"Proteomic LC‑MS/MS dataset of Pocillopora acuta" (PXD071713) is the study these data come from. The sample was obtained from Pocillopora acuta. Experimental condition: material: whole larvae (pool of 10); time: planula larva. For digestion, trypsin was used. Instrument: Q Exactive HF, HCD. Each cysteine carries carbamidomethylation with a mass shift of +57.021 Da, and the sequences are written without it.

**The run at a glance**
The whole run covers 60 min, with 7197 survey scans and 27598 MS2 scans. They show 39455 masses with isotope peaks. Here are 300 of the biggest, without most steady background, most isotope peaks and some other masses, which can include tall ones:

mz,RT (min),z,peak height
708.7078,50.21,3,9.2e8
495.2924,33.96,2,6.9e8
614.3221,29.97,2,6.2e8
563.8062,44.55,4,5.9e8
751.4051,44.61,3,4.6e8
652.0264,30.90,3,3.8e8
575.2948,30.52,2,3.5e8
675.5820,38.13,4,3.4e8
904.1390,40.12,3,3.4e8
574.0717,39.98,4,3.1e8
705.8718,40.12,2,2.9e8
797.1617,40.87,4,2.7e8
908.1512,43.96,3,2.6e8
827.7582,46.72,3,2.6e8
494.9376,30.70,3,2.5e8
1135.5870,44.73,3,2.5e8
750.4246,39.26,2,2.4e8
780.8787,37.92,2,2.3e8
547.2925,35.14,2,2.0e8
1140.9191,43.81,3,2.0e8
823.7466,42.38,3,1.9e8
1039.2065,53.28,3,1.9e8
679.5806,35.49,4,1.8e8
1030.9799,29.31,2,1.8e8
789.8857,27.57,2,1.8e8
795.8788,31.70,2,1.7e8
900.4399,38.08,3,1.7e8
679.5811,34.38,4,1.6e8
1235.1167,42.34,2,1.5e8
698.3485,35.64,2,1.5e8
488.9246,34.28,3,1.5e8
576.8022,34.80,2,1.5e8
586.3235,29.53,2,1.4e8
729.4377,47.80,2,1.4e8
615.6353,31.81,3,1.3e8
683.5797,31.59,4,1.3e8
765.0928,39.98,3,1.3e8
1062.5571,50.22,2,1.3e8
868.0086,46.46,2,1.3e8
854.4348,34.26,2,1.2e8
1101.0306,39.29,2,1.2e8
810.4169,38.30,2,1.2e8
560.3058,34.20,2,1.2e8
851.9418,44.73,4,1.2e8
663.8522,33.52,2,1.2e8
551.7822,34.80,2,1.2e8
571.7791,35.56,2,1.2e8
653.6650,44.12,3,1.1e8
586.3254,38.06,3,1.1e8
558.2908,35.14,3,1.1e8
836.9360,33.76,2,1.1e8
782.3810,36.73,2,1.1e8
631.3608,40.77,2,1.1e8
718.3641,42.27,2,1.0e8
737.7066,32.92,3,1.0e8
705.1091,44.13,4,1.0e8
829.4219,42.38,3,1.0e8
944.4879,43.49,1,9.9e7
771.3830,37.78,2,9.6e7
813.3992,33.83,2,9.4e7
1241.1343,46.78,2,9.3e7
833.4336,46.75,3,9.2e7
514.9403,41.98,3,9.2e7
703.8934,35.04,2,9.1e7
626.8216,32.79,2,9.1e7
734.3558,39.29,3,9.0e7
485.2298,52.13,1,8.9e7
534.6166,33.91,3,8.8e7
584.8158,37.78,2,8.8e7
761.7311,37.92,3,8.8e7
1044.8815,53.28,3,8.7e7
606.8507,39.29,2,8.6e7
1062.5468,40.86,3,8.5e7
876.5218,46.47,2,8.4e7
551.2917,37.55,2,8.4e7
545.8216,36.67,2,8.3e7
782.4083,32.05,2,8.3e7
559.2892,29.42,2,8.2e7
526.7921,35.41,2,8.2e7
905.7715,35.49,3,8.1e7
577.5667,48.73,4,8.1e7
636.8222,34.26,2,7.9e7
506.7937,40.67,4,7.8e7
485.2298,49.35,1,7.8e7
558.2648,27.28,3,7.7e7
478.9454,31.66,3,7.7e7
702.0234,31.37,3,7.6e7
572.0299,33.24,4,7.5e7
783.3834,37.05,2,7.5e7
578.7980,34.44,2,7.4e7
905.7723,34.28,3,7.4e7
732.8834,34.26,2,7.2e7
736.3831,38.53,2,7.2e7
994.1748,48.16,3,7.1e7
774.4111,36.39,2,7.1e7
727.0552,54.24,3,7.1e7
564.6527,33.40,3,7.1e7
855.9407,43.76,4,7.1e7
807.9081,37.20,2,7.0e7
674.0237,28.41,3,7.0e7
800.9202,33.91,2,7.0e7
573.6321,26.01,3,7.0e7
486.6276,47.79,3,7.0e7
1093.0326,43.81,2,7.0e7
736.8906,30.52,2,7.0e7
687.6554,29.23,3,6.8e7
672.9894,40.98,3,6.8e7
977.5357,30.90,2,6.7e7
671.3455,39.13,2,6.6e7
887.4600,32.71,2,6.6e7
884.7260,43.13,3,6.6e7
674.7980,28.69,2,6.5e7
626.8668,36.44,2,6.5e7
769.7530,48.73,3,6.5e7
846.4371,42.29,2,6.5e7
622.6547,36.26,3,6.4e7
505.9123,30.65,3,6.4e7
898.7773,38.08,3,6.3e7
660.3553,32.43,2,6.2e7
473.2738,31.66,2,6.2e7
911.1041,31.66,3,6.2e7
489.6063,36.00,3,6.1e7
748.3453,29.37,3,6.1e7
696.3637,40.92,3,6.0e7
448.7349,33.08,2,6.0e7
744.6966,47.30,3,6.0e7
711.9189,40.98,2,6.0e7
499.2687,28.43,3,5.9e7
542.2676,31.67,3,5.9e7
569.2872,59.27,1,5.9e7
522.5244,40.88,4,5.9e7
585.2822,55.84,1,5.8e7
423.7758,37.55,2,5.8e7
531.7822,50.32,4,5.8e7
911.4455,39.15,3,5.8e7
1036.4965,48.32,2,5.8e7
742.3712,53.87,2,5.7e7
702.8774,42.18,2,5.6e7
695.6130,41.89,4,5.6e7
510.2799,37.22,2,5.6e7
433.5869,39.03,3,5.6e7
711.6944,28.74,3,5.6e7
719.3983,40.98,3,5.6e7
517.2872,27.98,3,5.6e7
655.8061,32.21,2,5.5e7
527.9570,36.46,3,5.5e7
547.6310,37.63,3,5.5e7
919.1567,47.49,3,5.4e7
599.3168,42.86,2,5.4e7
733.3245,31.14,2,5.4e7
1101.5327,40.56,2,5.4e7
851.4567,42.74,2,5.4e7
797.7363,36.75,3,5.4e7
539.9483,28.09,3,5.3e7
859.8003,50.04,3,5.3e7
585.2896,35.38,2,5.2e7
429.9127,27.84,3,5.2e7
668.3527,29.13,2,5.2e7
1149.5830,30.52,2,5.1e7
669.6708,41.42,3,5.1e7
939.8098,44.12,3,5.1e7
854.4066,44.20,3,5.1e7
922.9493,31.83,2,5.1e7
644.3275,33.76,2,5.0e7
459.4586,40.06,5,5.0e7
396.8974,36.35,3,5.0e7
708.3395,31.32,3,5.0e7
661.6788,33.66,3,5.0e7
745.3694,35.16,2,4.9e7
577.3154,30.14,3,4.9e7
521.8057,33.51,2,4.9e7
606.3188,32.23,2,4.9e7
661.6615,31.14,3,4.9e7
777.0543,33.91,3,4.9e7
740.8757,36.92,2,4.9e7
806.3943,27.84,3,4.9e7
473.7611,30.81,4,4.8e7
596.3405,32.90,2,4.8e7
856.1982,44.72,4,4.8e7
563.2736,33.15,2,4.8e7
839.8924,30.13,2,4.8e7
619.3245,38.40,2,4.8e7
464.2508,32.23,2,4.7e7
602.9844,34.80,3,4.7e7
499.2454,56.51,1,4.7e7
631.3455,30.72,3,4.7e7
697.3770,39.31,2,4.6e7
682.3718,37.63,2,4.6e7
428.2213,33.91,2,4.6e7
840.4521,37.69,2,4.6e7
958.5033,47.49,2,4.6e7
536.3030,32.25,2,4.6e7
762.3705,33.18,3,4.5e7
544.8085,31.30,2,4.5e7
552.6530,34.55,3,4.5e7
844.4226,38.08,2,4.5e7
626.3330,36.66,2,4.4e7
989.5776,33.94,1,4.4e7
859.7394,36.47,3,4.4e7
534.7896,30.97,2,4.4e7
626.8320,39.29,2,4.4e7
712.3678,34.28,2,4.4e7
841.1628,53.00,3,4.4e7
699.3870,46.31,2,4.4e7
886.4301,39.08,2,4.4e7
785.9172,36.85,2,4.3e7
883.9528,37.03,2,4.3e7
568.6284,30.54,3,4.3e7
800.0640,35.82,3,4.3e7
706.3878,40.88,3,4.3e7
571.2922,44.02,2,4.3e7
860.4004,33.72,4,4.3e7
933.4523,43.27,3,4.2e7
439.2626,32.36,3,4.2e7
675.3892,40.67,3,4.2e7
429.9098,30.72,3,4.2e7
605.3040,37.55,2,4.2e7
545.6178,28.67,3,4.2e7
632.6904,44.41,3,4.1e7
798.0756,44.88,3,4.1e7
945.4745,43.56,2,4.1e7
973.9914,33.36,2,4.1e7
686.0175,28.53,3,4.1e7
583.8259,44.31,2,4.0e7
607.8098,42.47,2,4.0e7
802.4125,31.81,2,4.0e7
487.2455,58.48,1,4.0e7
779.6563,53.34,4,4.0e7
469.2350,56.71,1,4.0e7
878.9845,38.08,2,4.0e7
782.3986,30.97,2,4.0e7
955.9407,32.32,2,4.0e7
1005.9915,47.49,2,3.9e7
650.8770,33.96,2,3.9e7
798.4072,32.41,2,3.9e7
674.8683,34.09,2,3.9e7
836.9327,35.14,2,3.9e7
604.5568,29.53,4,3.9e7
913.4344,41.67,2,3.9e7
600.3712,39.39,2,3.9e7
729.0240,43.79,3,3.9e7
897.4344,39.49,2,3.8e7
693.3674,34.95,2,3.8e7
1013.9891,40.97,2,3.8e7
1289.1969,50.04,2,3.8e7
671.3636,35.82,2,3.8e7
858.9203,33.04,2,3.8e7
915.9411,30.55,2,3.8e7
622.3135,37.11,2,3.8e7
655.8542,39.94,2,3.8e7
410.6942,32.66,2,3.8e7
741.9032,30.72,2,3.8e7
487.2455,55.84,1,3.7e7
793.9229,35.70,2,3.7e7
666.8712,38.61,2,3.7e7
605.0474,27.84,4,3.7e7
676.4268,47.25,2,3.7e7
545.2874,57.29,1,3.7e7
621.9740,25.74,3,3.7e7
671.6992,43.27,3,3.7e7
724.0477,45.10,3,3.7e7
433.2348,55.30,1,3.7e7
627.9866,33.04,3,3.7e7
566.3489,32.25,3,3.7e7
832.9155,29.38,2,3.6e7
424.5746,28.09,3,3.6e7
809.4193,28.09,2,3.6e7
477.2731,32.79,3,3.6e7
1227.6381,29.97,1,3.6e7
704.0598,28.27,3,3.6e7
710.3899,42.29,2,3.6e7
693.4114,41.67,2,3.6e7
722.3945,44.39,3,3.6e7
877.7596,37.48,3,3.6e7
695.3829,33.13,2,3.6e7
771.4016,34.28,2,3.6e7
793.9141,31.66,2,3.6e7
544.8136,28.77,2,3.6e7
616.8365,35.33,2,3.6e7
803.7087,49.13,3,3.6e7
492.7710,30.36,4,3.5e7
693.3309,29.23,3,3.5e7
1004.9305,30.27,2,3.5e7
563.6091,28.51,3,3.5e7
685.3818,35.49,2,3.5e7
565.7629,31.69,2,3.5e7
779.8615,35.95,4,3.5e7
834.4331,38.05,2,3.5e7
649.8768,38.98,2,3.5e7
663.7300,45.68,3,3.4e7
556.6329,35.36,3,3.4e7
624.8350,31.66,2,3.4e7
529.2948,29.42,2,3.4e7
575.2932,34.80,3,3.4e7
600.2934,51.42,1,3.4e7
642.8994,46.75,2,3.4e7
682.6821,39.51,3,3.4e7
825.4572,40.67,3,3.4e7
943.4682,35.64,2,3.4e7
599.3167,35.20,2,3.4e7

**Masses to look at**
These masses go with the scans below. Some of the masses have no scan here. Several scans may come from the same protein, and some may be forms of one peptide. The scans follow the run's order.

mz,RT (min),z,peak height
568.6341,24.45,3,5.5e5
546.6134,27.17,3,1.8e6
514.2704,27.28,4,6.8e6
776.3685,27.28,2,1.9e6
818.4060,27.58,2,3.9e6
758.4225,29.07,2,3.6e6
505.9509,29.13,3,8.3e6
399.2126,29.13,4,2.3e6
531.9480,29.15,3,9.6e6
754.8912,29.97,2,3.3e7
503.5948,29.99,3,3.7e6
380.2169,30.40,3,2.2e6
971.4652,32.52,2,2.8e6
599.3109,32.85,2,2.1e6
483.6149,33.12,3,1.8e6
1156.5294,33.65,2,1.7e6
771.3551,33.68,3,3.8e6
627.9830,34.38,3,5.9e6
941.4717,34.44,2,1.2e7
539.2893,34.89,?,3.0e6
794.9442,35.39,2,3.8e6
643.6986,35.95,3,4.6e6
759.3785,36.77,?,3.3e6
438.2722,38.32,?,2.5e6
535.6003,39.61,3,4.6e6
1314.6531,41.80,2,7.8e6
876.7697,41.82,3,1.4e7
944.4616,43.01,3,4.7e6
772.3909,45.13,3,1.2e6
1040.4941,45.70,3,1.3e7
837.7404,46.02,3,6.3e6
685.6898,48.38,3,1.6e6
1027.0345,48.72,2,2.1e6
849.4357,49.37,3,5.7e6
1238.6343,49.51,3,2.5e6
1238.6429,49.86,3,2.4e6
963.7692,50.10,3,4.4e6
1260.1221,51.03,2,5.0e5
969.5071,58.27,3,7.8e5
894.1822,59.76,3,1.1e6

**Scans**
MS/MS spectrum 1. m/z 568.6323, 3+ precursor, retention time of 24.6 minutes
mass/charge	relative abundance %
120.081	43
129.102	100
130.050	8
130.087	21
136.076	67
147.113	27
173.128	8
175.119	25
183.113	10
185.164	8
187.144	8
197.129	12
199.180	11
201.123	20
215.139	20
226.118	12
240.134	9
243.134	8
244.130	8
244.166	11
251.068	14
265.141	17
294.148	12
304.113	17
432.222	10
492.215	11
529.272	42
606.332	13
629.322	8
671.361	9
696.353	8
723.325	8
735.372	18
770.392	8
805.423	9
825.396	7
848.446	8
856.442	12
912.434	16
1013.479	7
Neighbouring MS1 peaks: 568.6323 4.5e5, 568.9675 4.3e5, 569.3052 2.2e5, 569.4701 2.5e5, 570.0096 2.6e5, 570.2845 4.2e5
Call: LLKENEELEAQIM[+15.9949]K
Est. probability: 0.90
Protein: NADH dehydrogenase [ubiquinone] 1 alpha subcomplex subunit 13 (pdam_00020749, A0A3M6TAV8, Pocillopora damicornis)
Fragment ions:
129.10 → y1-H2O
130.09 → y1-NH3
147.11 → y1
199.18 → a2
294.15 → y2
606.33 → y5
735.37 → y6
770.39 → b13-H2O^2+
848.45 → y7
856.44 → b7

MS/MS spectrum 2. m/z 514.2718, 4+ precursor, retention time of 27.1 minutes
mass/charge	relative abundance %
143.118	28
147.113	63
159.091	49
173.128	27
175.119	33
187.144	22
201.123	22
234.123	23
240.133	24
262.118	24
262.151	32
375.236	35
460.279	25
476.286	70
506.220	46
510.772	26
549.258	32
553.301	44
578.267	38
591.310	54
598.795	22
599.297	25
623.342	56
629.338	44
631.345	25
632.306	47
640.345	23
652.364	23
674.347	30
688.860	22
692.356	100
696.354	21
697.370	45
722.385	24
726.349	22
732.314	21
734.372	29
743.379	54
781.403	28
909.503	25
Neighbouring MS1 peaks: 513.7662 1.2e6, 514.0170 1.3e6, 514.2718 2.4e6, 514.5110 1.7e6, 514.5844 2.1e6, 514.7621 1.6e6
Call: SDQKHWPFAVINDGGRPK selected as M+2
Est. probability: 0.75
Other candidates: other 0.25
Protein: Heat shock protein 70 (PMEA_00010932, A0AAU9VQS2, Pocillopora meandrina), if the peptide is right
Fragment ions:
147.11 → y1
159.09 → imm(W)
549.26 → b9^2+
578.27 → b5-H2O
598.80 → b10^2+
599.30 → b10^2+ isotope
629.34 → y6
726.35 → y7-NH3
743.38 → y7

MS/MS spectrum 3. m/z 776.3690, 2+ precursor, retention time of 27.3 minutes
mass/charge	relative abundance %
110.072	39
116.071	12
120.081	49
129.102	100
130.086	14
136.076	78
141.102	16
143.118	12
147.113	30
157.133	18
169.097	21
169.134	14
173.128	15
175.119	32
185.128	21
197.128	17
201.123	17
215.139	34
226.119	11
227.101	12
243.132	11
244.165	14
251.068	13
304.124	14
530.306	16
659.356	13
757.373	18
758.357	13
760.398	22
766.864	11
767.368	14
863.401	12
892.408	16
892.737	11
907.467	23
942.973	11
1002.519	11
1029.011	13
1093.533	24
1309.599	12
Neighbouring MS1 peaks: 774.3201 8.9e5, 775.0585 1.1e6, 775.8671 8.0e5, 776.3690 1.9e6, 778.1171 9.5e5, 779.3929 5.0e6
Call: ELSEGEFTEGANIR
Est. probability: 0.99
Protein: Enoyl reductase (ER) domain-containing protein (PMEA_00022880, A0AAU9XFJ5, Pocillopora meandrina)
Fragment ions:
120.08 → imm(F)
175.12 → y1
215.14 → a2
243.13 → b2
530.31 → y5
659.36 → y6
760.40 → y7
767.37 → prec-H2O^2+
907.47 → y8
1093.53 → y10
1309.60 → y12

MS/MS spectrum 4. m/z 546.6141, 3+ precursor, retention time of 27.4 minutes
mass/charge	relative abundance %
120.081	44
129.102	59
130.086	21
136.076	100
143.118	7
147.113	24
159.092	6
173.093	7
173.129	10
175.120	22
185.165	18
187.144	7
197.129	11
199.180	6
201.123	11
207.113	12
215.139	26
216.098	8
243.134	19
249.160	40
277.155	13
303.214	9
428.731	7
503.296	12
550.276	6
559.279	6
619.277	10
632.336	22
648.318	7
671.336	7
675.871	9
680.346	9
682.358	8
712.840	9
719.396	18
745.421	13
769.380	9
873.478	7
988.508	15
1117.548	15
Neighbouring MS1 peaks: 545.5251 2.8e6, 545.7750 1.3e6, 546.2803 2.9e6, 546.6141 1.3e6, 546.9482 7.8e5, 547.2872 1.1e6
Call: YLEIEDQIEAEKR selected as M+2
Est. probability: 0.99
Protein: RH1 domain-containing protein (pdam_00013065, A0A3M6TJH6, Pocillopora damicornis)
Fragment ions:
136.08 → imm(Y)
175.12 → y1
215.14 → int(LE-CO)
243.13 → int(LE)
249.16 → a2
277.16 → b2
303.21 → y2
428.73 → y7-NH3^2+
503.30 → y4
550.28 → y9-H2O^2+
559.28 → y9^2+
632.34 → y5
648.32 → b5
671.34 → y11-H2O^2+
680.35 → y11^2+
745.42 → y6
873.48 → y7
988.51 → y8
1117.55 → y9

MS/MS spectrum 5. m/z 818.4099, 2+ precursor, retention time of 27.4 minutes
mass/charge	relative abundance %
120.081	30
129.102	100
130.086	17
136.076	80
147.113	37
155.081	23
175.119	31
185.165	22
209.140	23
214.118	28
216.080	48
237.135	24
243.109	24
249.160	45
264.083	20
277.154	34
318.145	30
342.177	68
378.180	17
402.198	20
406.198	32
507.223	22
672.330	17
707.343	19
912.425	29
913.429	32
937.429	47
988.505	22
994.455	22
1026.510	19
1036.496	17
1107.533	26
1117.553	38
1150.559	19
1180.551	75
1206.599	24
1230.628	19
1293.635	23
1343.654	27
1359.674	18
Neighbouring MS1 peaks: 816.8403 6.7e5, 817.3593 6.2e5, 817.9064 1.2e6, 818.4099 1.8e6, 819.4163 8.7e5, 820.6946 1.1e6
Call: VNQIGSVTESIEACK selected as M+1
Est. probability: 0.90
Protein: Enolase (PMEA_00028253, A0AAU9XQJ5, Pocillopora meandrina)
Fragment ions:
129.10 → y1-H2O
130.09 → y1-NH3
147.11 → y1
214.12 → b2
342.18 → b3
378.18 → y3
507.22 → y4
707.34 → y6
937.43 → y8
1036.50 → y9
1180.55 → y11
1293.64 → y12

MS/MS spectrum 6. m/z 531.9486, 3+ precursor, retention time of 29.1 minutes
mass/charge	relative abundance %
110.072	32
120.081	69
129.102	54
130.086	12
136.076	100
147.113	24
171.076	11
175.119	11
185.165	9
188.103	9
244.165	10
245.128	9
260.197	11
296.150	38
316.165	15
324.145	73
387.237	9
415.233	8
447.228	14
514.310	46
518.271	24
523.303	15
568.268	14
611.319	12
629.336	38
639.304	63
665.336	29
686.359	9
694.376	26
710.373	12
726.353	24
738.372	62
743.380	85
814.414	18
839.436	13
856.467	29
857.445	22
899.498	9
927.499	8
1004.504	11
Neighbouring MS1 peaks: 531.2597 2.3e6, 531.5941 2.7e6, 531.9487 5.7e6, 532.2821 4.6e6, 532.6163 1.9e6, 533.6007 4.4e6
Call: HWPFAVINDGGRPK
Est. probability: 0.99
Protein: Heat shock protein 70 (PMEA_00010932, A0AAU9VQS2, Pocillopora meandrina)
Fragment ions:
110.07 → imm(H)
120.08 → imm(F)
129.10 → y1-H2O
130.09 → y1-NH3
147.11 → y1
244.17 → y2
245.13 → int(PF)
296.15 → a2
316.17 → int(PFA)
324.15 → b2
415.23 → int(PFAV)
514.31 → y5
568.27 → b4
629.34 → y6
639.30 → b5
710.37 → a6
726.35 → y7-NH3
738.37 → b6
743.38 → y7
839.44 → y8-NH3
856.47 → y8

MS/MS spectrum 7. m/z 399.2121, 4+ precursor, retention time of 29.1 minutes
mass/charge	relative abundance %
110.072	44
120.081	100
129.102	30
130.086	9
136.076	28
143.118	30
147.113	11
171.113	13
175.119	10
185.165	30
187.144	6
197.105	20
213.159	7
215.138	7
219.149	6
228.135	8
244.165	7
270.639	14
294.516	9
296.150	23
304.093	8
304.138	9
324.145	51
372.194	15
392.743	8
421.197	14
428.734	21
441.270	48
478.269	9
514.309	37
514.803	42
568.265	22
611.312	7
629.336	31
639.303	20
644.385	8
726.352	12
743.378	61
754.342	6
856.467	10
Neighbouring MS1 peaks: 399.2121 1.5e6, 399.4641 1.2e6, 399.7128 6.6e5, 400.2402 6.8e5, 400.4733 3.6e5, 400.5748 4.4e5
The same neutral mass as scan 6, at another charge and at about the same time. Recurring here: that scan's b4, b5, y1, y2, y5, y6, y7 and y8.
Call: HWPFAVINDGGRPK
Est. probability: 0.99
Protein: Heat shock protein 70 (PMEA_00010932, A0AAU9VQS2, Pocillopora meandrina)
Fragment ions:
110.07 → imm(H)
120.08 → imm(F)
129.10 → y1-H2O
130.09 → y1-NH3
143.12 → int(AV-CO)
147.11 → y1
171.11 → int(AV)
185.17 → int(VI-CO)
213.16 → int(VI)
228.14 → int(IN)
244.17 → y2
296.15 → a2
324.15 → b2
372.19 → y7^2+
421.20 → b3
428.73 → y8^2+
478.27 → y9^2+
514.31 → y5
568.27 → b4
611.31 → a5
629.34 → y6
639.30 → b5
726.35 → y7-NH3
743.38 → y7
856.47 → y8

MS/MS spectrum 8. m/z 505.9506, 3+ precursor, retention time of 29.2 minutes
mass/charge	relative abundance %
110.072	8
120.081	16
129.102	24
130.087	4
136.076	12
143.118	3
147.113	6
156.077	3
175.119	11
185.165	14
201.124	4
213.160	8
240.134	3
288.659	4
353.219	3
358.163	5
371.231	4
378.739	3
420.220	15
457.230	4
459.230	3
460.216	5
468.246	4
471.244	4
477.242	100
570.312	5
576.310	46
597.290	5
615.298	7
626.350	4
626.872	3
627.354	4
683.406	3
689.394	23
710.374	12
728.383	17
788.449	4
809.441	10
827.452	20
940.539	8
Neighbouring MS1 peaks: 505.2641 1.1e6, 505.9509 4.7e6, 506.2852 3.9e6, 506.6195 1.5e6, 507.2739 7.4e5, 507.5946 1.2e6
Call: EKIDEIVLVGGSTR
Est. probability: 0.99
Protein: Heat shock protein 70 (PMEA_00010932, A0AAU9VQS2, Pocillopora meandrina)
Fragment ions:
175.12 → y1
185.17 → int(IV-CO)
213.16 → int(IV)
240.13 → b2-H2O
288.66 → y6^2+
353.22 → b3-H2O
358.16 → int(IDE)
371.23 → b3
420.22 → y4
457.23 → int(DEIV)
459.23 → y5-H2O
460.22 → y5-NH3
468.25 → b4-H2O
471.24 → int(IDEI)
477.24 → y5
576.31 → y6
597.29 → b5-H2O
615.30 → b5
689.39 → y7
710.37 → b6-H2O
728.38 → b6
809.44 → b7-H2O
827.45 → b7
940.54 → b8

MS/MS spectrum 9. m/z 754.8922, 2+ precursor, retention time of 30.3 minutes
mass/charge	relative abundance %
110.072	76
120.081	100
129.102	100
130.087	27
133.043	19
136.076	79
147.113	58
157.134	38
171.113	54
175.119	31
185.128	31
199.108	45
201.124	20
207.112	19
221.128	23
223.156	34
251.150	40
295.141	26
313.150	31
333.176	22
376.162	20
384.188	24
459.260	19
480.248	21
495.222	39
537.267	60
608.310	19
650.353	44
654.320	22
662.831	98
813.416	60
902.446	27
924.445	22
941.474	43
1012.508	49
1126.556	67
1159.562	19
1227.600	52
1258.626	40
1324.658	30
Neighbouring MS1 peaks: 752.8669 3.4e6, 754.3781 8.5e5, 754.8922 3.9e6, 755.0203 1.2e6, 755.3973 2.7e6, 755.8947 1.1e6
Call: HLVQELQDELER
Est. probability: 0.90
Protein: DUF3456 domain-containing protein (pdam_00008822, A0A3M6US87, Pocillopora damicornis)
Fragment ions:
110.07 → imm(H)
175.12 → y1
223.16 → a2
251.15 → b2
902.45 → y7
1159.56 → y9
1258.63 → y10

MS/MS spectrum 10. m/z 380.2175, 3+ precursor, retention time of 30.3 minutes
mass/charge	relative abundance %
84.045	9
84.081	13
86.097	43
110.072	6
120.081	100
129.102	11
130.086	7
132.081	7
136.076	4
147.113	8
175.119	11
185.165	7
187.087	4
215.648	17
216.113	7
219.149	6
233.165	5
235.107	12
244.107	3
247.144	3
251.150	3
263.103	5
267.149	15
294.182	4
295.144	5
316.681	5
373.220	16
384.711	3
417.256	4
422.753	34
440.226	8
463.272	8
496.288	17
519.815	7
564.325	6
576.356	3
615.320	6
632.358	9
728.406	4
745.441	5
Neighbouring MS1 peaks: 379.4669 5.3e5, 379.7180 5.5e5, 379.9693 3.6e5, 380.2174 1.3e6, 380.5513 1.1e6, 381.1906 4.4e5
Call: FFVLSDVRR
Est. probability: 0.99
Protein: Small ribosomal subunit protein uS10 (PMEA_00025312, A0AAU9XKU8, Pocillopora meandrina)
Fragment ions:
86.10 → imm(L/I)
120.08 → imm(F)
175.12 → y1
215.65 → y3^2+
219.15 → int(FV-CO)
247.14 → int(FV)
267.15 → a2
295.14 → b2
316.68 → y5^2+
373.22 → y6^2+
422.75 → y7^2+
496.29 → y8^2+
615.32 → y5-NH3
728.41 → y6-NH3

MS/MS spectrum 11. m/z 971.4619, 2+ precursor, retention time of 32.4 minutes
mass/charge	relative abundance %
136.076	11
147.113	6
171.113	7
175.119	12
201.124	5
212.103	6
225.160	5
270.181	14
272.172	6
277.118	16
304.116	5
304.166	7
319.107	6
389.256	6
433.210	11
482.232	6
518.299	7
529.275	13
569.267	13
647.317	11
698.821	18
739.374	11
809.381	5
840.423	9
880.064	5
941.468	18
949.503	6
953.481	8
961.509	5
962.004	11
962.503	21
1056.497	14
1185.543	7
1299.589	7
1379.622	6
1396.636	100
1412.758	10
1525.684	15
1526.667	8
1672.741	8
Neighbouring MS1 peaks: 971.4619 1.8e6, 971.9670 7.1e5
Call: IGVFEPNEDTTGLSYSGR
Est. probability: 0.99
Protein: Small ribosomal subunit protein uS10 (PMEA_00025312, A0AAU9XKU8, Pocillopora meandrina)
Fragment ions:
136.08 → imm(Y)
171.11 → b2
175.12 → y1
201.12 → int(LS)
212.10 → int(PN)
270.18 → b3
277.12 → int(FE)
304.17 → int(GVF)
433.21 → int(GVFE)
482.23 → y4
569.27 → y5
698.82 → y13^2+
739.37 → y7
840.42 → y8
941.47 → y9
1056.50 → y10
1185.54 → y11
1299.59 → y12
1379.62 → y13-NH3
1396.64 → y13
1525.68 → y14
1672.74 → y15

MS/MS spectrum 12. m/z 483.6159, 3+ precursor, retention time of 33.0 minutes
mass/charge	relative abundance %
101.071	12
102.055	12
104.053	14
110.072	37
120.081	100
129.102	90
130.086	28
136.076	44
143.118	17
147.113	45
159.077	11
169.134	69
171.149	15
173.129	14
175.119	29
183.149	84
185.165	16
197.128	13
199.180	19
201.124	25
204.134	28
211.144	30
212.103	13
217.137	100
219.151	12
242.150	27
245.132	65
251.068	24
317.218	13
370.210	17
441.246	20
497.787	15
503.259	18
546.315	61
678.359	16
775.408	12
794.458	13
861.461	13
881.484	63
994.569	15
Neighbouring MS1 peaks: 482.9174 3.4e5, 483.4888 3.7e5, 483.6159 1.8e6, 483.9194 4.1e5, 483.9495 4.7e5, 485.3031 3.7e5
Call: LMIPISGPHSVIGK
Est. probability: 0.99
Protein: Superoxide dismutase copper/zinc binding domain-containing protein (PMEA_00009724, A0AAU9WR07, Pocillopora meandrina)
Fragment ions:
104.05 → imm(M)
110.07 → imm(H)
129.10 → y1-H2O
130.09 → y1-NH3
147.11 → y1
173.13 → int(IS-CO)
183.15 → int(IP-CO)
201.12 → int(IS)
204.13 → y2
211.14 → int(IP)
217.14 → a2
245.13 → b2
317.22 → y3
441.25 → y9^2+
497.79 → y10^2+
546.32 → y11^2+
794.46 → y8
881.48 → y9
994.57 → y10

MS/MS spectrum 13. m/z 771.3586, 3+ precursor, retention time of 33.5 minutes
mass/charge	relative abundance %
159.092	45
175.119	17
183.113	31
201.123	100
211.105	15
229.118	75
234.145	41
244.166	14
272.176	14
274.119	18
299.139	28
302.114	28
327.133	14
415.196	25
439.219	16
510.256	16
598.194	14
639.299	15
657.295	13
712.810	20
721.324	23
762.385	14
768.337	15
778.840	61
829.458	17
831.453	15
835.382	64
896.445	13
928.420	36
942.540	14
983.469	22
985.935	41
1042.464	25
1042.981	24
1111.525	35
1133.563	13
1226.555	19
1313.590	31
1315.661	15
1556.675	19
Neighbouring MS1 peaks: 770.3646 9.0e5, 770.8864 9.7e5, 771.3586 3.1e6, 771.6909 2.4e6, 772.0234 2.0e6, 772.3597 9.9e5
Call: EVIDWLDQSDGASKEEFESK
Est. probability: 0.99
Protein: Heat shock protein 70 (PMEA_00010932, A0AAU9VQS2, Pocillopora meandrina)
Fragment ions:
159.09 → imm(W)
201.12 → a2
211.11 → b2-H2O
229.12 → b2
234.15 → y2
274.12 → int(DW-CO)
302.11 → int(DW)
415.20 → int(IDW)
439.22 → b4-H2O
510.26 → y4
639.30 → y5
657.30 → y12^2+
712.81 → y13-NH3^2+
721.32 → y13^2+
768.34 → y6
778.84 → y14^2+
835.38 → y15^2+
896.45 → y7
928.42 → y16^2+
983.47 → y8
985.94 → y17^2+
1111.53 → y10
1226.56 → y11
1313.59 → y12
1556.68 → y14

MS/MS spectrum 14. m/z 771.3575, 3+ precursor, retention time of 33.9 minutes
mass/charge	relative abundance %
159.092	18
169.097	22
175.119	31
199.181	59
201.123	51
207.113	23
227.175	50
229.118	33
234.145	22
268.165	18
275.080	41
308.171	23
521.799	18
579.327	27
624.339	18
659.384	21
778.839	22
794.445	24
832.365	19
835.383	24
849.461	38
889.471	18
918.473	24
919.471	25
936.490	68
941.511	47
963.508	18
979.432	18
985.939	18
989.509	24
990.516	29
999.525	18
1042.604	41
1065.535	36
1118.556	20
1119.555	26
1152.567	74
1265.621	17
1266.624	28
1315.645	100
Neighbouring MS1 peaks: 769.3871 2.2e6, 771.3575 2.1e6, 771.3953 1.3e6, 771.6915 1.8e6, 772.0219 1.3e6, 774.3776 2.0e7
The same precursor as scan 13 and at about the same time. Shared peaks include that scan's b2, y2, y14^2+, y15^2+ and y17^2+.
Call: EVIDWLDQSDGASKEEFESK
Est. probability: 0.90
Protein: Heat shock protein 70 (PMEA_00010932, A0AAU9VQS2, Pocillopora meandrina)
Fragment ions:
159.09 → imm(W)
201.12 → a2
229.12 → b2
234.15 → y2
778.84 → y14^2+
835.38 → y15^2+
985.94 → y17^2+
Further peaks fit a co-eluting peptide: ILYSESGNVFSGIR, charge 2, m/z 771.40; its peaks: y1 175.12, b2 227.18, y5 579.33, y8 849.46, y9 936.49, y10 1065.54, y11 1152.57

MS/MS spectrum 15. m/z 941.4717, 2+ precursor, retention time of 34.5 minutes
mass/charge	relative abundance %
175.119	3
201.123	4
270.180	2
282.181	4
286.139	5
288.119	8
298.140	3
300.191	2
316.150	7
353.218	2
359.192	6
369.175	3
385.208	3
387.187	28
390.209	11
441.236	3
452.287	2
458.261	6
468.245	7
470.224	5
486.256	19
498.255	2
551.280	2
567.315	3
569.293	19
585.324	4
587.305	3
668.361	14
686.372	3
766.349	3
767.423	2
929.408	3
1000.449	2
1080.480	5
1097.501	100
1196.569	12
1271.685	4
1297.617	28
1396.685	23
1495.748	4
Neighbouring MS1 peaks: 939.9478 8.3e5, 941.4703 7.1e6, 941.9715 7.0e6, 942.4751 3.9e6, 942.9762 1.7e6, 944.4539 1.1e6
Call: VTDAVVTVPAYFNDSQR
Est. probability: 0.99
Protein: Heat shock protein 70 (PMEA_00010932, A0AAU9VQS2, Pocillopora meandrina)
Fragment ions:
175.12 → y1
201.12 → b2
270.18 → int(AVV)
282.18 → int(VVT-H2O)
286.14 → int(DAV)
288.12 → int(TDA)
298.14 → b3-H2O
300.19 → int(VVT)
316.15 → b3
359.19 → a4
369.18 → b4-H2O
385.21 → int(DAVV)
387.19 → b4
390.21 → y3
458.26 → a5
468.25 → b5-H2O
486.26 → b5
567.32 → b6-H2O
585.32 → b6
668.36 → b7-H2O
686.37 → b7
766.35 → y6
767.42 → b8-H2O
929.41 → y7
1000.45 → y8
1080.48 → y9-NH3
1097.50 → y9
1196.57 → y10
1297.62 → y11
1396.69 → y12
1495.75 → y13

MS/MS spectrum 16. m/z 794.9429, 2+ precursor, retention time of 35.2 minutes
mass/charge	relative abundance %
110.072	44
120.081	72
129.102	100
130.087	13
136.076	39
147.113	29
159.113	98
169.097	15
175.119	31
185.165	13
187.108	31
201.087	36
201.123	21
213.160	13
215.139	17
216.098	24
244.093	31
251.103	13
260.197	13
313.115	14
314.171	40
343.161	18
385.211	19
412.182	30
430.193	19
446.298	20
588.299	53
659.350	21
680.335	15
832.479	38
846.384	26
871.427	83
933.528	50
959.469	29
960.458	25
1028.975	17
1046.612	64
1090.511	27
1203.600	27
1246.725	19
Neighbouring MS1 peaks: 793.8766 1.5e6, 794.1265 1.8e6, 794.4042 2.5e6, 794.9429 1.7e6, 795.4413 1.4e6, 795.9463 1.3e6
Call: VDQSILTGESISVIK
Est. probability: 0.99
Protein: Small ribosomal subunit protein uS10 (PMEA_00025312, A0AAU9XKU8, Pocillopora meandrina)
Fragment ions:
129.10 → y1-H2O
130.09 → y1-NH3
147.11 → y1
187.11 → a2
260.20 → y2
343.16 → b3
412.18 → b4-H2O
430.19 → b4
446.30 → y4
832.48 → y8
933.53 → y9
1046.61 → y10
1246.73 → y12

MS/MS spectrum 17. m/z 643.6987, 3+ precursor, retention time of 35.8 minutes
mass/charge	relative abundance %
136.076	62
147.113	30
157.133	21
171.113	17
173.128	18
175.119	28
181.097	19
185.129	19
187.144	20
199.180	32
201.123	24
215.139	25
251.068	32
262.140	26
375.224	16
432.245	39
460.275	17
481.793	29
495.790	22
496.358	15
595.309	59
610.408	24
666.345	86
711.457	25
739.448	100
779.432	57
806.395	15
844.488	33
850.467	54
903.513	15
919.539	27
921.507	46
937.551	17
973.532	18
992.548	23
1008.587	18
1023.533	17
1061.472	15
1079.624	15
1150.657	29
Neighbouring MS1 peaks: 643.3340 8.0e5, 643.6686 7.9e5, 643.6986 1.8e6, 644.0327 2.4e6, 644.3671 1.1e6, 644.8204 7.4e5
Call: LRIINEPTAAAIAYGLDK
Est. probability: 0.99
Protein: Heat shock protein 70 (PMEA_00010932, A0AAU9VQS2, Pocillopora meandrina)
Fragment ions:
136.08 → imm(Y)
147.11 → y1
157.13 → int(AI-CO)
171.11 → int(GL)
185.13 → int(AI)
262.14 → y2
375.22 → y3
432.25 → y4
460.28 → b8-H2O^2+
495.79 → b9-H2O^2+
496.36 → b4
595.31 → y5
610.41 → b5
666.35 → y6
711.46 → a6
739.45 → b6
779.43 → y7
850.47 → y8
919.54 → b8-H2O
921.51 → y9
937.55 → b8
992.55 → y10
1008.59 → b9
1079.62 → b10
1150.66 → b11

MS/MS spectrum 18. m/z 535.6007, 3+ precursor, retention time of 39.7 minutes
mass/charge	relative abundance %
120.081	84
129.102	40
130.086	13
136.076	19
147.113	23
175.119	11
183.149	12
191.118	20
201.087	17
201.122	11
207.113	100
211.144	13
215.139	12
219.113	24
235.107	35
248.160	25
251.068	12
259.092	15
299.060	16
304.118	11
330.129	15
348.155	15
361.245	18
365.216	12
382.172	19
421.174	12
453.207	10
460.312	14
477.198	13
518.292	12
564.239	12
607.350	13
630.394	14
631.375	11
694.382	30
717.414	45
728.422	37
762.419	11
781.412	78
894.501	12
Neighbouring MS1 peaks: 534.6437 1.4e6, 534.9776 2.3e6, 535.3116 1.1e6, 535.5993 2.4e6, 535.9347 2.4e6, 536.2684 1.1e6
Call: SFFAEEISSM[+15.9949]VLTK
Est. probability: 0.99
Protein: Heat shock protein 70 (PMEA_00010932, A0AAU9VQS2, Pocillopora meandrina)
Fragment ions:
120.08 → imm(F)
129.10 → y1-H2O
130.09 → y1-NH3
147.11 → y1
191.12 → int(FA-CO)
201.09 → int(AE)
201.12 → int(IS)
207.11 → a2
215.14 → int(LT)
219.11 → int(FA)
235.11 → b2
248.16 → y2
259.09 → int(EE)
330.13 → int(AEE)
348.16 → int(FAE)
361.25 → y3
382.17 → b3
421.17 → int(SSM[+15.9949]V)
453.21 → b4
460.31 → y4
477.20 → int(FAEE)
564.24 → b5-H2O
607.35 → y5
694.38 → y6
717.41 → y7-CH4SO
781.41 → y7
894.50 → y8

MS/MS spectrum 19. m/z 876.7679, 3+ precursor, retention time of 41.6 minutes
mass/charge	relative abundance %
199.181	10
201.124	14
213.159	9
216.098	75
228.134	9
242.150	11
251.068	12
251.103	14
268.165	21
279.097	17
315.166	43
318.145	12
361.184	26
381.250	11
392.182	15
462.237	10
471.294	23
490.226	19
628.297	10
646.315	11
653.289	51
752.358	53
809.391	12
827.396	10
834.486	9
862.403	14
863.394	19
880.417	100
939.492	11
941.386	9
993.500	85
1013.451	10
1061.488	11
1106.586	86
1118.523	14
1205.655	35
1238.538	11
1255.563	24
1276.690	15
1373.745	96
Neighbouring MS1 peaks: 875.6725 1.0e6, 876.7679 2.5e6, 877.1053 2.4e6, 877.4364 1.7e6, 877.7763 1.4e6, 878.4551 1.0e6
Call: SQVFTTYADNQPAVLIQVYEGER
Est. probability: 0.99
Protein: Heat shock protein 70 (PMEA_00010932, A0AAU9VQS2, Pocillopora meandrina)
Fragment ions:
213.16 → int(VL)
216.10 → b2
228.13 → int(QV)
242.15 → int(IQ)
268.17 → int(PAV)
315.17 → b3
318.15 → y5-H2O^2+
361.18 → y3
381.25 → int(PAVL)
392.18 → int(VYE)
462.24 → b4
490.23 → y4
646.32 → b6-H2O
653.29 → y5
752.36 → y6
809.39 → b7-H2O
827.40 → b7
862.40 → y7-H2O
863.39 → y7-NH3
880.42 → y7
993.50 → y8
1013.45 → b9
1106.59 → y9
1205.66 → y10
1238.54 → b11-NH3
1255.56 → b11
1276.69 → y11
1373.75 → y12

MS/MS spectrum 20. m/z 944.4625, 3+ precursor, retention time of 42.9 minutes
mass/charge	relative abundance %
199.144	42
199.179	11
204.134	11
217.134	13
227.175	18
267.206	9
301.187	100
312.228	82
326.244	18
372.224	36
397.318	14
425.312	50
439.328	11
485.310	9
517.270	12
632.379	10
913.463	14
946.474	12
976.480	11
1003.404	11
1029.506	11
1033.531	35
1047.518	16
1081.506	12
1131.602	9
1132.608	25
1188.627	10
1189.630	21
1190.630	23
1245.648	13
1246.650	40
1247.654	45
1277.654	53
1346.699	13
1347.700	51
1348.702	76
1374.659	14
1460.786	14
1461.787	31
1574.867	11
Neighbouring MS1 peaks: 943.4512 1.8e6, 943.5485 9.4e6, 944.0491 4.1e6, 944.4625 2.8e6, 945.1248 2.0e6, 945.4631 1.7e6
Call: SASDPSTGHYPGAVNIPFPNLFNAETK
Est. probability: 0.60
Other candidates: other 0.40
Protein: a variant or close relative of Rhodanese domain-containing protein (pdam_00009037, A0A3M6T997, Pocillopora damicornis), if the peptide is right
Fragment ions:
517.27 → y9^2+
1003.40 → b10
1033.53 → y9
1277.65 → y11

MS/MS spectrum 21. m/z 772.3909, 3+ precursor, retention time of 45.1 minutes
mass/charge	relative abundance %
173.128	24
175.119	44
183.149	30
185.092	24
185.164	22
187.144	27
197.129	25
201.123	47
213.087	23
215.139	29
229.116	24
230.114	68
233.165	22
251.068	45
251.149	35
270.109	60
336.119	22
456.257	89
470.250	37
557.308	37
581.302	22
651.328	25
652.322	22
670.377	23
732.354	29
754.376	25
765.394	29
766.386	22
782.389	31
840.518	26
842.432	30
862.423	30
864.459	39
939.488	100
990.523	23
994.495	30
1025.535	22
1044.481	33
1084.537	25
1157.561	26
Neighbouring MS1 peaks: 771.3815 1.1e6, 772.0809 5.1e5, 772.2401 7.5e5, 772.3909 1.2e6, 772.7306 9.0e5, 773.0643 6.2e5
Call: AIDAVGLSSSATSDGVLVDTSPPR
Est. probability: 0.45
Other candidates: other 0.55
Protein: Uncharacterized protein (PMEA_00010769, A0AAU9VN74, Pocillopora meandrina), if the peptide is right
Fragment ions:
175.12 → y1
456.26 → y4
557.31 → y5
754.38 → y7-NH3
766.39 → prec-H2O^3+

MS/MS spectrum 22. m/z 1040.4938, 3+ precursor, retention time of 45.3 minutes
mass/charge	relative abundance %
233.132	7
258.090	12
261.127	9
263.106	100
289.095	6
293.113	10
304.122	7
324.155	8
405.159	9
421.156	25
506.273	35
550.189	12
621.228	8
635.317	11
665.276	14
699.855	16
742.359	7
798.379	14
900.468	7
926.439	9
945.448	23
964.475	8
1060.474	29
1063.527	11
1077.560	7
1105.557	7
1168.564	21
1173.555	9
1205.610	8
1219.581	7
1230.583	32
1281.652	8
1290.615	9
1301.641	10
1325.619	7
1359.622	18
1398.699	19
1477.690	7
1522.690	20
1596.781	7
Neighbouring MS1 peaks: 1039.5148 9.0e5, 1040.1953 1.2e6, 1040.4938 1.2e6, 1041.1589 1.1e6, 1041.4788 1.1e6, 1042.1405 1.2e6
Call: TLSSSHQANIEIDSLYEGIDFYEPFSR selected as M+1
Est. probability: 0.99
Protein: Heat shock protein 70 (PMEA_00010932, A0AAU9VQS2, Pocillopora meandrina)
Fragment ions:
293.11 → int(YE)
506.27 → y4
635.32 → y5
742.36 → b14^2+
798.38 → y6
926.44 → b9
945.45 → y7
1060.47 → y8
1168.56 → b11
1173.56 → y9
1230.58 → y10
1281.65 → b12
1359.62 → y11
1522.69 → y12
1596.78 → b15

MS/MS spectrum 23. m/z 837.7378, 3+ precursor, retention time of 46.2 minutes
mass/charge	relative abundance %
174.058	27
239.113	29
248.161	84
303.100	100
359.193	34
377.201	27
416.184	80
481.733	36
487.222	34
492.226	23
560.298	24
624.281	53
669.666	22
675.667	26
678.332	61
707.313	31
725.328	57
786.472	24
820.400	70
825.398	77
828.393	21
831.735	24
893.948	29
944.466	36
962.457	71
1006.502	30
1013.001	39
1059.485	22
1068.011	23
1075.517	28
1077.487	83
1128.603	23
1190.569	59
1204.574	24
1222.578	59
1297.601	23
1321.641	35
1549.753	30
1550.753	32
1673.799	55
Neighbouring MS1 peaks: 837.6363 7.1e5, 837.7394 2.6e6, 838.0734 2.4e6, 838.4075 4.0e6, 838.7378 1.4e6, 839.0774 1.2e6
Call: [+42.0106]-MELAHTLPASEVLDHFSVDETK
Est. probability: 0.99
Protein: Small ribosomal subunit protein uS10 (PMEA_00025312, A0AAU9XKU8, Pocillopora meandrina)
Fragment ions:
174.06 → b1
239.11 → int(HT)
248.16 → y2
303.10 → b2
359.19 → y3-H2O
377.20 → y3
416.18 → b3
481.73 → y8^2+
487.22 → b4
492.23 → y4
624.28 → b5
678.33 → y6
707.31 → b6-H2O
725.33 → b6
820.40 → b7-H2O
825.40 → y7
828.39 → y15-H2O^2+
831.74 → prec-H2O^3+
893.95 → y16^2+
944.47 → y17^2+
962.46 → y8
1006.50 → b9
1013.00 → y18^2+
1068.01 → b19^2+
1075.52 → b10-H2O
1077.49 → y9
1190.57 → y10
1204.57 → b11-H2O
1222.58 → b11
1321.64 → b12
1549.75 → b14
1550.75 → b14 isotope
1673.80 → y15

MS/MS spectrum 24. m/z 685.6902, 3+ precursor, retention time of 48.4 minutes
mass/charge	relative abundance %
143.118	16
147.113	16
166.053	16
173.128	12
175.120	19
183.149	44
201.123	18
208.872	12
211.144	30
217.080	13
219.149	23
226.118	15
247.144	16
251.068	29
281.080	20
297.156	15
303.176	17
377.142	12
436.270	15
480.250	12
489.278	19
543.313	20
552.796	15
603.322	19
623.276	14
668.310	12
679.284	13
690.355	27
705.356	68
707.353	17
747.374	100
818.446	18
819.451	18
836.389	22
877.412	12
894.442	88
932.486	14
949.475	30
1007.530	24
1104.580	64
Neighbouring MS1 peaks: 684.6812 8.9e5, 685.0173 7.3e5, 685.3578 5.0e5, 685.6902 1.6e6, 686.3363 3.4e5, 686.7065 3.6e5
Call: VFFNDVNLPLFGSNSVAGR selected as M+2
Est. probability: 0.99
Protein: Superoxide dismutase copper/zinc binding domain-containing protein (PMEA_00009724, A0AAU9WR07, Pocillopora meandrina)
Fragment ions:
175.12 → y1
183.15 → int(LP-CO)
211.14 → int(LP)
219.15 → a2
247.14 → b2
303.18 → y3
489.28 → y5
552.80 → y11^2+
603.32 → y6
623.28 → b5
690.36 → y7
747.37 → y8
836.39 → b7
877.41 → y9-NH3
894.44 → y9
949.48 → b8
1007.53 → y10
1104.58 → y11

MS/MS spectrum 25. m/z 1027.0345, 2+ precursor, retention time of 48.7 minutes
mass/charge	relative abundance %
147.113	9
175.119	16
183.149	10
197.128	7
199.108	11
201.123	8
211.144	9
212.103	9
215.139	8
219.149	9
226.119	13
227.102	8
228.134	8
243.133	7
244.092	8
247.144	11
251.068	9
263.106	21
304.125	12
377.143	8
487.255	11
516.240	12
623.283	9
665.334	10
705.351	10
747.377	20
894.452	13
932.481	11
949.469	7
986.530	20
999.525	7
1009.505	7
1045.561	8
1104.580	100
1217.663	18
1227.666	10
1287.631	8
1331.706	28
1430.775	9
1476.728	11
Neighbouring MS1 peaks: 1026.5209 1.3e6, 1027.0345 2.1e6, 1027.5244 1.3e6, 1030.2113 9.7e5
Call: VFFNDVNLPLFGSNSVAGR
Est. probability: 0.90
Protein: Superoxide dismutase copper/zinc binding domain-containing protein (PMEA_00009724, A0AAU9WR07, Pocillopora meandrina)
Fragment ions:
175.12 → y1
183.15 → int(LP-CO)
211.14 → int(LP)
219.15 → a2
228.13 → int(NL)
247.14 → b2
377.14 → int(FND)
623.28 → b5
747.38 → y8
894.45 → y9
949.47 → b8
1104.58 → y11
1217.66 → y12
1331.71 → y13
1430.78 → y14

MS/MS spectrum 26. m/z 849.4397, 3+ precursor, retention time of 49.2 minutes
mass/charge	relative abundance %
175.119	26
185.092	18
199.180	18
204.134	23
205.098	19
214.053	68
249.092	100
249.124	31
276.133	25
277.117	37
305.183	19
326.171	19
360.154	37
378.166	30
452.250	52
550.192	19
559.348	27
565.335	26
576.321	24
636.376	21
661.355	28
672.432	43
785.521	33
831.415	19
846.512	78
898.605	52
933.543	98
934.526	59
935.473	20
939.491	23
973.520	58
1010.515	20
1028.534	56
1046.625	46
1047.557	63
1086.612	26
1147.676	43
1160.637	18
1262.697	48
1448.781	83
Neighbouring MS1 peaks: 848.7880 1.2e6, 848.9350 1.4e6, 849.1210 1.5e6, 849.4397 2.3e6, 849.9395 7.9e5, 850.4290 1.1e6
Call: FETIPDLIELDHLTVSGDVTFGK
Est. probability: 0.90
Protein: UTP--glucose-1-phosphate uridylyltransferase (PMEA_00013095, A0AAU9WX25, Pocillopora meandrina)
Fragment ions:
204.13 → y2
249.12 → a2
277.12 → b2
360.15 → b3-H2O
378.17 → b3
452.25 → y4
1010.52 → y10
1028.53 → y19^2+

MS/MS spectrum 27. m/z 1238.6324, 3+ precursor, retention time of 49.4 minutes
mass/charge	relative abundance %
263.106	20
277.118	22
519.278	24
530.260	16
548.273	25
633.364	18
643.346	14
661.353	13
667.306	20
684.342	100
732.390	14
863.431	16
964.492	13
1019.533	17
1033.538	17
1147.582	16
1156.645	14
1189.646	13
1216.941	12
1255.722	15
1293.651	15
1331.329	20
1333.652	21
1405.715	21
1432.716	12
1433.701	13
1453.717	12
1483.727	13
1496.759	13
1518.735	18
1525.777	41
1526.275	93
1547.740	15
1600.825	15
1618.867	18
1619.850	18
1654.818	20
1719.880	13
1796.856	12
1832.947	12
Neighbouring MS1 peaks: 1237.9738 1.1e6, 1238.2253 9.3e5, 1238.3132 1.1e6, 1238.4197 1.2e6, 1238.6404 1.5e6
Call: FELTGIP[+15.9949]PAPRGVPQIEVTFDVDANGIMNVSAVDK selected as M+1
Est. probability: 0.25
Other candidates: FELTGIPP[+15.9949]APRGVPQIEVTFDVDANGIMNVSAVDK selected as M+1 0.25; FELTGIPPAP[+15.9949]RGVPQIEVTFDVDANGIMNVSAVDK selected as M+1 0.25; FELTGIPPAPRGVP[+15.9949]QIEVTFDVDANGIMNVSAVDK selected as M+1 0.15
Same sequence; the site is what is uncertain.
Protein: Heat shock protein 70 (PMEA_00010932, A0AAU9VQS2, Pocillopora meandrina)
Fragment ions under the best match:
277.12 → b2
519.28 → y5
530.26 → b5-H2O
548.27 → b5
633.36 → a6
643.35 → b6-H2O
661.35 → b6
732.39 → y7
863.43 → y8
1033.54 → y10
1147.58 → y11
1333.65 → y13
1432.72 → y14
1547.74 → y15

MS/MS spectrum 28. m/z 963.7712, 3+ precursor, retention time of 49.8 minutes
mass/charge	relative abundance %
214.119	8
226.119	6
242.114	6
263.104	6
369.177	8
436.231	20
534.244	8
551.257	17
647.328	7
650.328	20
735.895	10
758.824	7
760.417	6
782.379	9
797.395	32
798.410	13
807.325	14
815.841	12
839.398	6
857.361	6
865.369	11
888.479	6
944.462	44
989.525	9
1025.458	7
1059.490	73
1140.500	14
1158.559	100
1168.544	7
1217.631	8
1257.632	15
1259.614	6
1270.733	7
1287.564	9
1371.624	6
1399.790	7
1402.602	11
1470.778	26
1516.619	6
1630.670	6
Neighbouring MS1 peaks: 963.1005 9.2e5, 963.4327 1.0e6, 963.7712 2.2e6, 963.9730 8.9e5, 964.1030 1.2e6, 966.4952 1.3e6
Call: STAGNTHLGGEDFDNNVVDFFVDNFR selected as M+2
Est. probability: 0.99
Protein: a variant or close relative of Heat shock protein 70 (PMEA_00010932, A0AAU9VQS2, Pocillopora meandrina)
Fragment ions:
214.12 → int(NV)
242.11 → b3-H2O
263.10 → int(DF)
436.23 → y3
551.26 → y4
650.33 → y5
758.82 → b15^2+
782.38 → b8
797.40 → y6
807.33 → b16-NH3^2+
815.84 → b16^2+
839.40 → b9
865.37 → b17^2+
944.46 → y7
1025.46 → b11
1059.49 → y8
1140.50 → b12
1158.56 → y9
1257.63 → y10
1287.56 → b13
1402.60 → b14
1516.62 → b15
1630.67 → b16

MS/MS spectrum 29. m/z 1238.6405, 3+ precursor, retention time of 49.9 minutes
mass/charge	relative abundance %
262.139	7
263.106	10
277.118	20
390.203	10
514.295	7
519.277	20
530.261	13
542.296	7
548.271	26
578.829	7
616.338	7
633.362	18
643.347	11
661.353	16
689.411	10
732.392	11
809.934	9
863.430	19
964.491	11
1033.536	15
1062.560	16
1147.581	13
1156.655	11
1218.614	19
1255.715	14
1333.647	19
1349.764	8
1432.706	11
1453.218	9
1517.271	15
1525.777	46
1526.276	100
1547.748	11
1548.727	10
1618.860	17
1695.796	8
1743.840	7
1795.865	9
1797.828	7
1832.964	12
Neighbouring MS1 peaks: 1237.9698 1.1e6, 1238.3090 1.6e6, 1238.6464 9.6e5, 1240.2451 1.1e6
Call: FELTGIP[+15.9949]PAPRGVPQIEVTFDVDANGIMNVSAVDK selected as M+1
Est. probability: 0.25
Other candidates: FELTGIPP[+15.9949]APRGVPQIEVTFDVDANGIMNVSAVDK selected as M+1 0.25; FELTGIPPAP[+15.9949]RGVPQIEVTFDVDANGIMNVSAVDK selected as M+1 0.25; FELTGIPPAPRGVP[+15.9949]QIEVTFDVDANGIMNVSAVDK selected as M+1 0.15
Same sequence; the site is what is uncertain.
Protein: Heat shock protein 70 (PMEA_00010932, A0AAU9VQS2, Pocillopora meandrina)
Fragment ions under the best match:
262.14 → y2
277.12 → b2
390.20 → b3
519.28 → y5
530.26 → b5-H2O
548.27 → b5
633.36 → a6
643.35 → b6-H2O
661.35 → b6
732.39 → y7
863.43 → y8
1033.54 → y10
1147.58 → y11
1218.61 → y12
1333.65 → y13
1432.71 → y14
1547.75 → y15
1795.87 → y17

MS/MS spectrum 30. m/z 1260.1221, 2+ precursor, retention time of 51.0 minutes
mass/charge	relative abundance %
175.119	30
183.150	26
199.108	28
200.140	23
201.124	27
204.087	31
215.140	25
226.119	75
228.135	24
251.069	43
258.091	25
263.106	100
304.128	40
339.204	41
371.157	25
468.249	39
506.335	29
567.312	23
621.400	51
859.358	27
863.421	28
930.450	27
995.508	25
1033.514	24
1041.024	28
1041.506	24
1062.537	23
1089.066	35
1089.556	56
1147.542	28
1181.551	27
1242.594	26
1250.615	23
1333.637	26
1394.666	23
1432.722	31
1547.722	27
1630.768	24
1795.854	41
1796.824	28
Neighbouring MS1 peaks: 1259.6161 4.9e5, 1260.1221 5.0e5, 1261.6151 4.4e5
Call: GVPQIEVTFDVDANGIMNVSAVDK selected as M+1
Est. probability: 0.45
Other candidates: GVPQ[+0.9840]IEVTFDVDANGIMNVSAVDK 0.35; other 0.20
A deamidated peptide is hard to tell from a heavier isotope of the unmodified one.
Protein: Heat shock protein 70 (PMEA_00010932, A0AAU9VQS2, Pocillopora meandrina), if the peptide is right
Fragment ions under the best match:
863.42 → y8
1033.51 → y10
1250.62 → prec-H2O^2+
1333.64 → y13
1432.72 → y14
1547.72 → y15
1795.85 → y17

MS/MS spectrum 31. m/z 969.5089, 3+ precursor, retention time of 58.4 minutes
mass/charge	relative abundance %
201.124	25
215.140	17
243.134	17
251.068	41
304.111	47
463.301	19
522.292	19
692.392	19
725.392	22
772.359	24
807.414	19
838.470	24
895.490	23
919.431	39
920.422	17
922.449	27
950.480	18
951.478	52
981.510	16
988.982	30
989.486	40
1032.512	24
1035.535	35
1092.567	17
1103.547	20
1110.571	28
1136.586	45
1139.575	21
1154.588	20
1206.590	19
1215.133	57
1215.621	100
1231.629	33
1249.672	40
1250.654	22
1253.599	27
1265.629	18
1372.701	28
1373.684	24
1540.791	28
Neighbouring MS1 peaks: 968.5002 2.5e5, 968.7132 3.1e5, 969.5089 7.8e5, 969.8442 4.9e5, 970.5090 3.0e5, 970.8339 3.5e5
Call: HVLIFDLGGGTFDVSVLTIDDGIFEVK
Est. probability: 0.90
Protein: Heat shock protein 70 (PMEA_00010932, A0AAU9VQS2, Pocillopora meandrina)
Fragment ions:
463.30 → b4
522.29 → y4
692.39 → y6
725.39 → b6
807.41 → y7
838.47 → b7
895.49 → b8
922.45 → y8
1035.54 → y9
1092.57 → b11-H2O
1136.59 → y10
1249.67 → y11
1372.70 → b13
1540.79 → b15-H2O

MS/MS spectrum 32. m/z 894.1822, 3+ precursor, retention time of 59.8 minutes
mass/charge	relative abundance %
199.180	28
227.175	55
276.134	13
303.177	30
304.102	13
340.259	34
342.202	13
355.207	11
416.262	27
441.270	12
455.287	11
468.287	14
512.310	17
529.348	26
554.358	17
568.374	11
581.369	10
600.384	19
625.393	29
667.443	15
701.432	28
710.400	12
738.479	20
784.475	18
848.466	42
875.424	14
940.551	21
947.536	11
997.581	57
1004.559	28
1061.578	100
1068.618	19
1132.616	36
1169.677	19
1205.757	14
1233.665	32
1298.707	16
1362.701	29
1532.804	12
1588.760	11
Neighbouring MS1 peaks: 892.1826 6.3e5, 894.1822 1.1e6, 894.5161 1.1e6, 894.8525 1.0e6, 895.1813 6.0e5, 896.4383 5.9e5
Call: LLLLDVAPLSLGIETAGGVM[+15.9949]TALIQR
Est. probability: 0.99
Protein: Heat shock protein 70 (PMEA_00010932, A0AAU9VQS2, Pocillopora meandrina)
Fragment ions:
199.18 → a2
227.18 → b2
303.18 → y2
340.26 → b3
342.20 → int(LLD)
416.26 → y3
441.27 → int(LLDV)
455.29 → int(LLLD)
529.35 → y4
568.37 → b5
581.37 → int(PLSLGI)
600.38 → y5
667.44 → b6
701.43 → y6
738.48 → b7
784.48 → y7-CH4SO
848.47 → y7
947.54 → y8
997.58 → y10-CH4SO
1004.56 → y9
1061.58 → y10
1068.62 → y11-CH4SO
1132.62 → y11
1205.76 → b12
1233.67 → y12
1298.71 → y13-CH4SO
1362.70 → y13
1532.80 → y15

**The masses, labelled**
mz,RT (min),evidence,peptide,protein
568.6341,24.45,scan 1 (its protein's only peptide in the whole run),LLKENEELEAQIM[+15.9949]K,NADH dehydrogenase [ubiquinone] 1 alpha subcomplex subunit 13 (A0A3M6TAV8) (rests on one peptide)
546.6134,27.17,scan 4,YLEIEDQIEAEKR selected as M+2,RH1 domain-containing protein (A0A3M6TJH6)
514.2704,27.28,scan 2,SDQKHWPFAVINDGGRPK selected as M+2 (uncertain),"Heat shock protein 70 (A0AAU9VQS2), if the peptide is right"
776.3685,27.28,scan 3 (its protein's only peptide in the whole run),ELSEGEFTEGANIR,Enoyl reductase (ER) domain-containing protein (A0AAU9XFJ5) (rests on one peptide)
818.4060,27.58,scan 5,VNQIGSVTESIEACK selected as M+1,Enolase (A0AAU9XQJ5)
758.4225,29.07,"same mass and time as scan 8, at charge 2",EKIDEIVLVGGSTR,Heat shock protein 70 (A0AAU9VQS2)
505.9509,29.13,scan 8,EKIDEIVLVGGSTR,Heat shock protein 70 (A0AAU9VQS2)
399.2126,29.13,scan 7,HWPFAVINDGGRPK,Heat shock protein 70 (A0AAU9VQS2)
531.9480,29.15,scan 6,HWPFAVINDGGRPK,Heat shock protein 70 (A0AAU9VQS2)
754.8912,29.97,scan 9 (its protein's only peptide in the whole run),HLVQELQDELER,DUF3456 domain-containing protein (A0A3M6US87) (rests on one peptide)
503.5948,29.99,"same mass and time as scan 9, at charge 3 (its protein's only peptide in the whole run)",HLVQELQDELER,DUF3456 domain-containing protein (A0A3M6US87) (rests on one peptide)
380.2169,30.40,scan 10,FFVLSDVRR,Small ribosomal subunit protein uS10 (A0AAU9XKU8)
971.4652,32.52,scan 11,IGVFEPNEDTTGLSYSGR,Small ribosomal subunit protein uS10 (A0AAU9XKU8)
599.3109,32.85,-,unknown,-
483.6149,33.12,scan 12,LMIPISGPHSVIGK,Superoxide dismutase copper/zinc binding domain-containing protein (A0AAU9WR07)
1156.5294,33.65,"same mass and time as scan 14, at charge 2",EVIDWLDQSDGASKEEFESK,Heat shock protein 70 (A0AAU9VQS2)
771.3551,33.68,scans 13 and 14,EVIDWLDQSDGASKEEFESK,Heat shock protein 70 (A0AAU9VQS2)
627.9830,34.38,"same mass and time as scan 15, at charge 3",VTDAVVTVPAYFNDSQR,Heat shock protein 70 (A0AAU9VQS2)
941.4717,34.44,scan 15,VTDAVVTVPAYFNDSQR,Heat shock protein 70 (A0AAU9VQS2)
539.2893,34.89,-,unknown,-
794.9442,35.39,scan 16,VDQSILTGESISVIK,Small ribosomal subunit protein uS10 (A0AAU9XKU8)
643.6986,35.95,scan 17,LRIINEPTAAAIAYGLDK,Heat shock protein 70 (A0AAU9VQS2)
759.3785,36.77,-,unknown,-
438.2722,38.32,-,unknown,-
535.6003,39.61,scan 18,SFFAEEISSM[+15.9949]VLTK,Heat shock protein 70 (A0AAU9VQS2)
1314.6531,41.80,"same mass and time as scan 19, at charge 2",SQVFTTYADNQPAVLIQVYEGER,Heat shock protein 70 (A0AAU9VQS2)
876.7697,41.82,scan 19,SQVFTTYADNQPAVLIQVYEGER,Heat shock protein 70 (A0AAU9VQS2)
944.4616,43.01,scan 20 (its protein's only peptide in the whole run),SASDPSTGHYPGAVNIPFPNLFNAETK (uncertain),"a variant or close relative of Rhodanese domain-containing protein (A0A3M6T997), if the peptide is right (rests on one peptide)"
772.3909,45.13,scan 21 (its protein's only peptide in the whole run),AIDAVGLSSSATSDGVLVDTSPPR (only a guess),"Uncharacterized protein (A0AAU9VN74), if the peptide is right (rests on one peptide)"
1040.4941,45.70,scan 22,TLSSSHQANIEIDSLYEGIDFYEPFSR selected as M+1,Heat shock protein 70 (A0AAU9VQS2)
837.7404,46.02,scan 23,[+42.0106]-MELAHTLPASEVLDHFSVDETK,Small ribosomal subunit protein uS10 (A0AAU9XKU8)
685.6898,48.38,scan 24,VFFNDVNLPLFGSNSVAGR selected as M+2,Superoxide dismutase copper/zinc binding domain-containing protein (A0AAU9WR07)
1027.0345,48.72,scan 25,VFFNDVNLPLFGSNSVAGR,Superoxide dismutase copper/zinc binding domain-containing protein (A0AAU9WR07)
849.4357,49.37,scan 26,FETIPDLIELDHLTVSGDVTFGK,UTP--glucose-1-phosphate uridylyltransferase (A0AAU9WX25)
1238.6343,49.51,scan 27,FELTGIP[+15.9949]PAPRGVPQIEVTFDVDANGIMNVSAVDK selected as M+1 (site uncertain),Heat shock protein 70 (A0AAU9VQS2)
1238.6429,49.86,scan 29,FELTGIP[+15.9949]PAPRGVPQIEVTFDVDANGIMNVSAVDK selected as M+1 (site uncertain),Heat shock protein 70 (A0AAU9VQS2)
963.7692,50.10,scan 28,STAGNTHLGGEDFDNNVVDFFVDNFR selected as M+2,a variant or close relative of Heat shock protein 70 (A0AAU9VQS2)
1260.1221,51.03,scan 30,GVPQIEVTFDVDANGIMNVSAVDK selected as M+1 (only a guess),"Heat shock protein 70 (A0AAU9VQS2), if the peptide is right"
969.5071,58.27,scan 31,HVLIFDLGGGTFDVSVLTIDDGIFEVK,Heat shock protein 70 (A0AAU9VQS2)
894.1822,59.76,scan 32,LLLLDVAPLSLGIETAGGVM[+15.9949]TALIQR,Heat shock protein 70 (A0AAU9VQS2)

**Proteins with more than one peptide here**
- Scans 6, 7, 8, 13, 14, 15, 17, 18, 19, 22, 27, 28, 29, 31 and 32: 12 peptides of Heat shock protein 70 (PMEA_00010932, A0AAU9VQS2, Pocillopora meandrina) or of its close relatives. Scans 2 and 30 may belong here too.
- Scans 10, 11, 16 and 23: 4 peptides of Small ribosomal subunit protein uS10 (PMEA_00025312, A0AAU9XKU8, Pocillopora meandrina). These scans cover residues 125-146, 293-307, 484-492 and 760-777 of its 1122 residues.
- Scans 12, 24 and 25: 2 peptides of Superoxide dismutase copper/zinc binding domain-containing protein (PMEA_00009724, A0AAU9WR07, Pocillopora meandrina). These scans cover residues 144-157 and 620-638 of its 721 residues.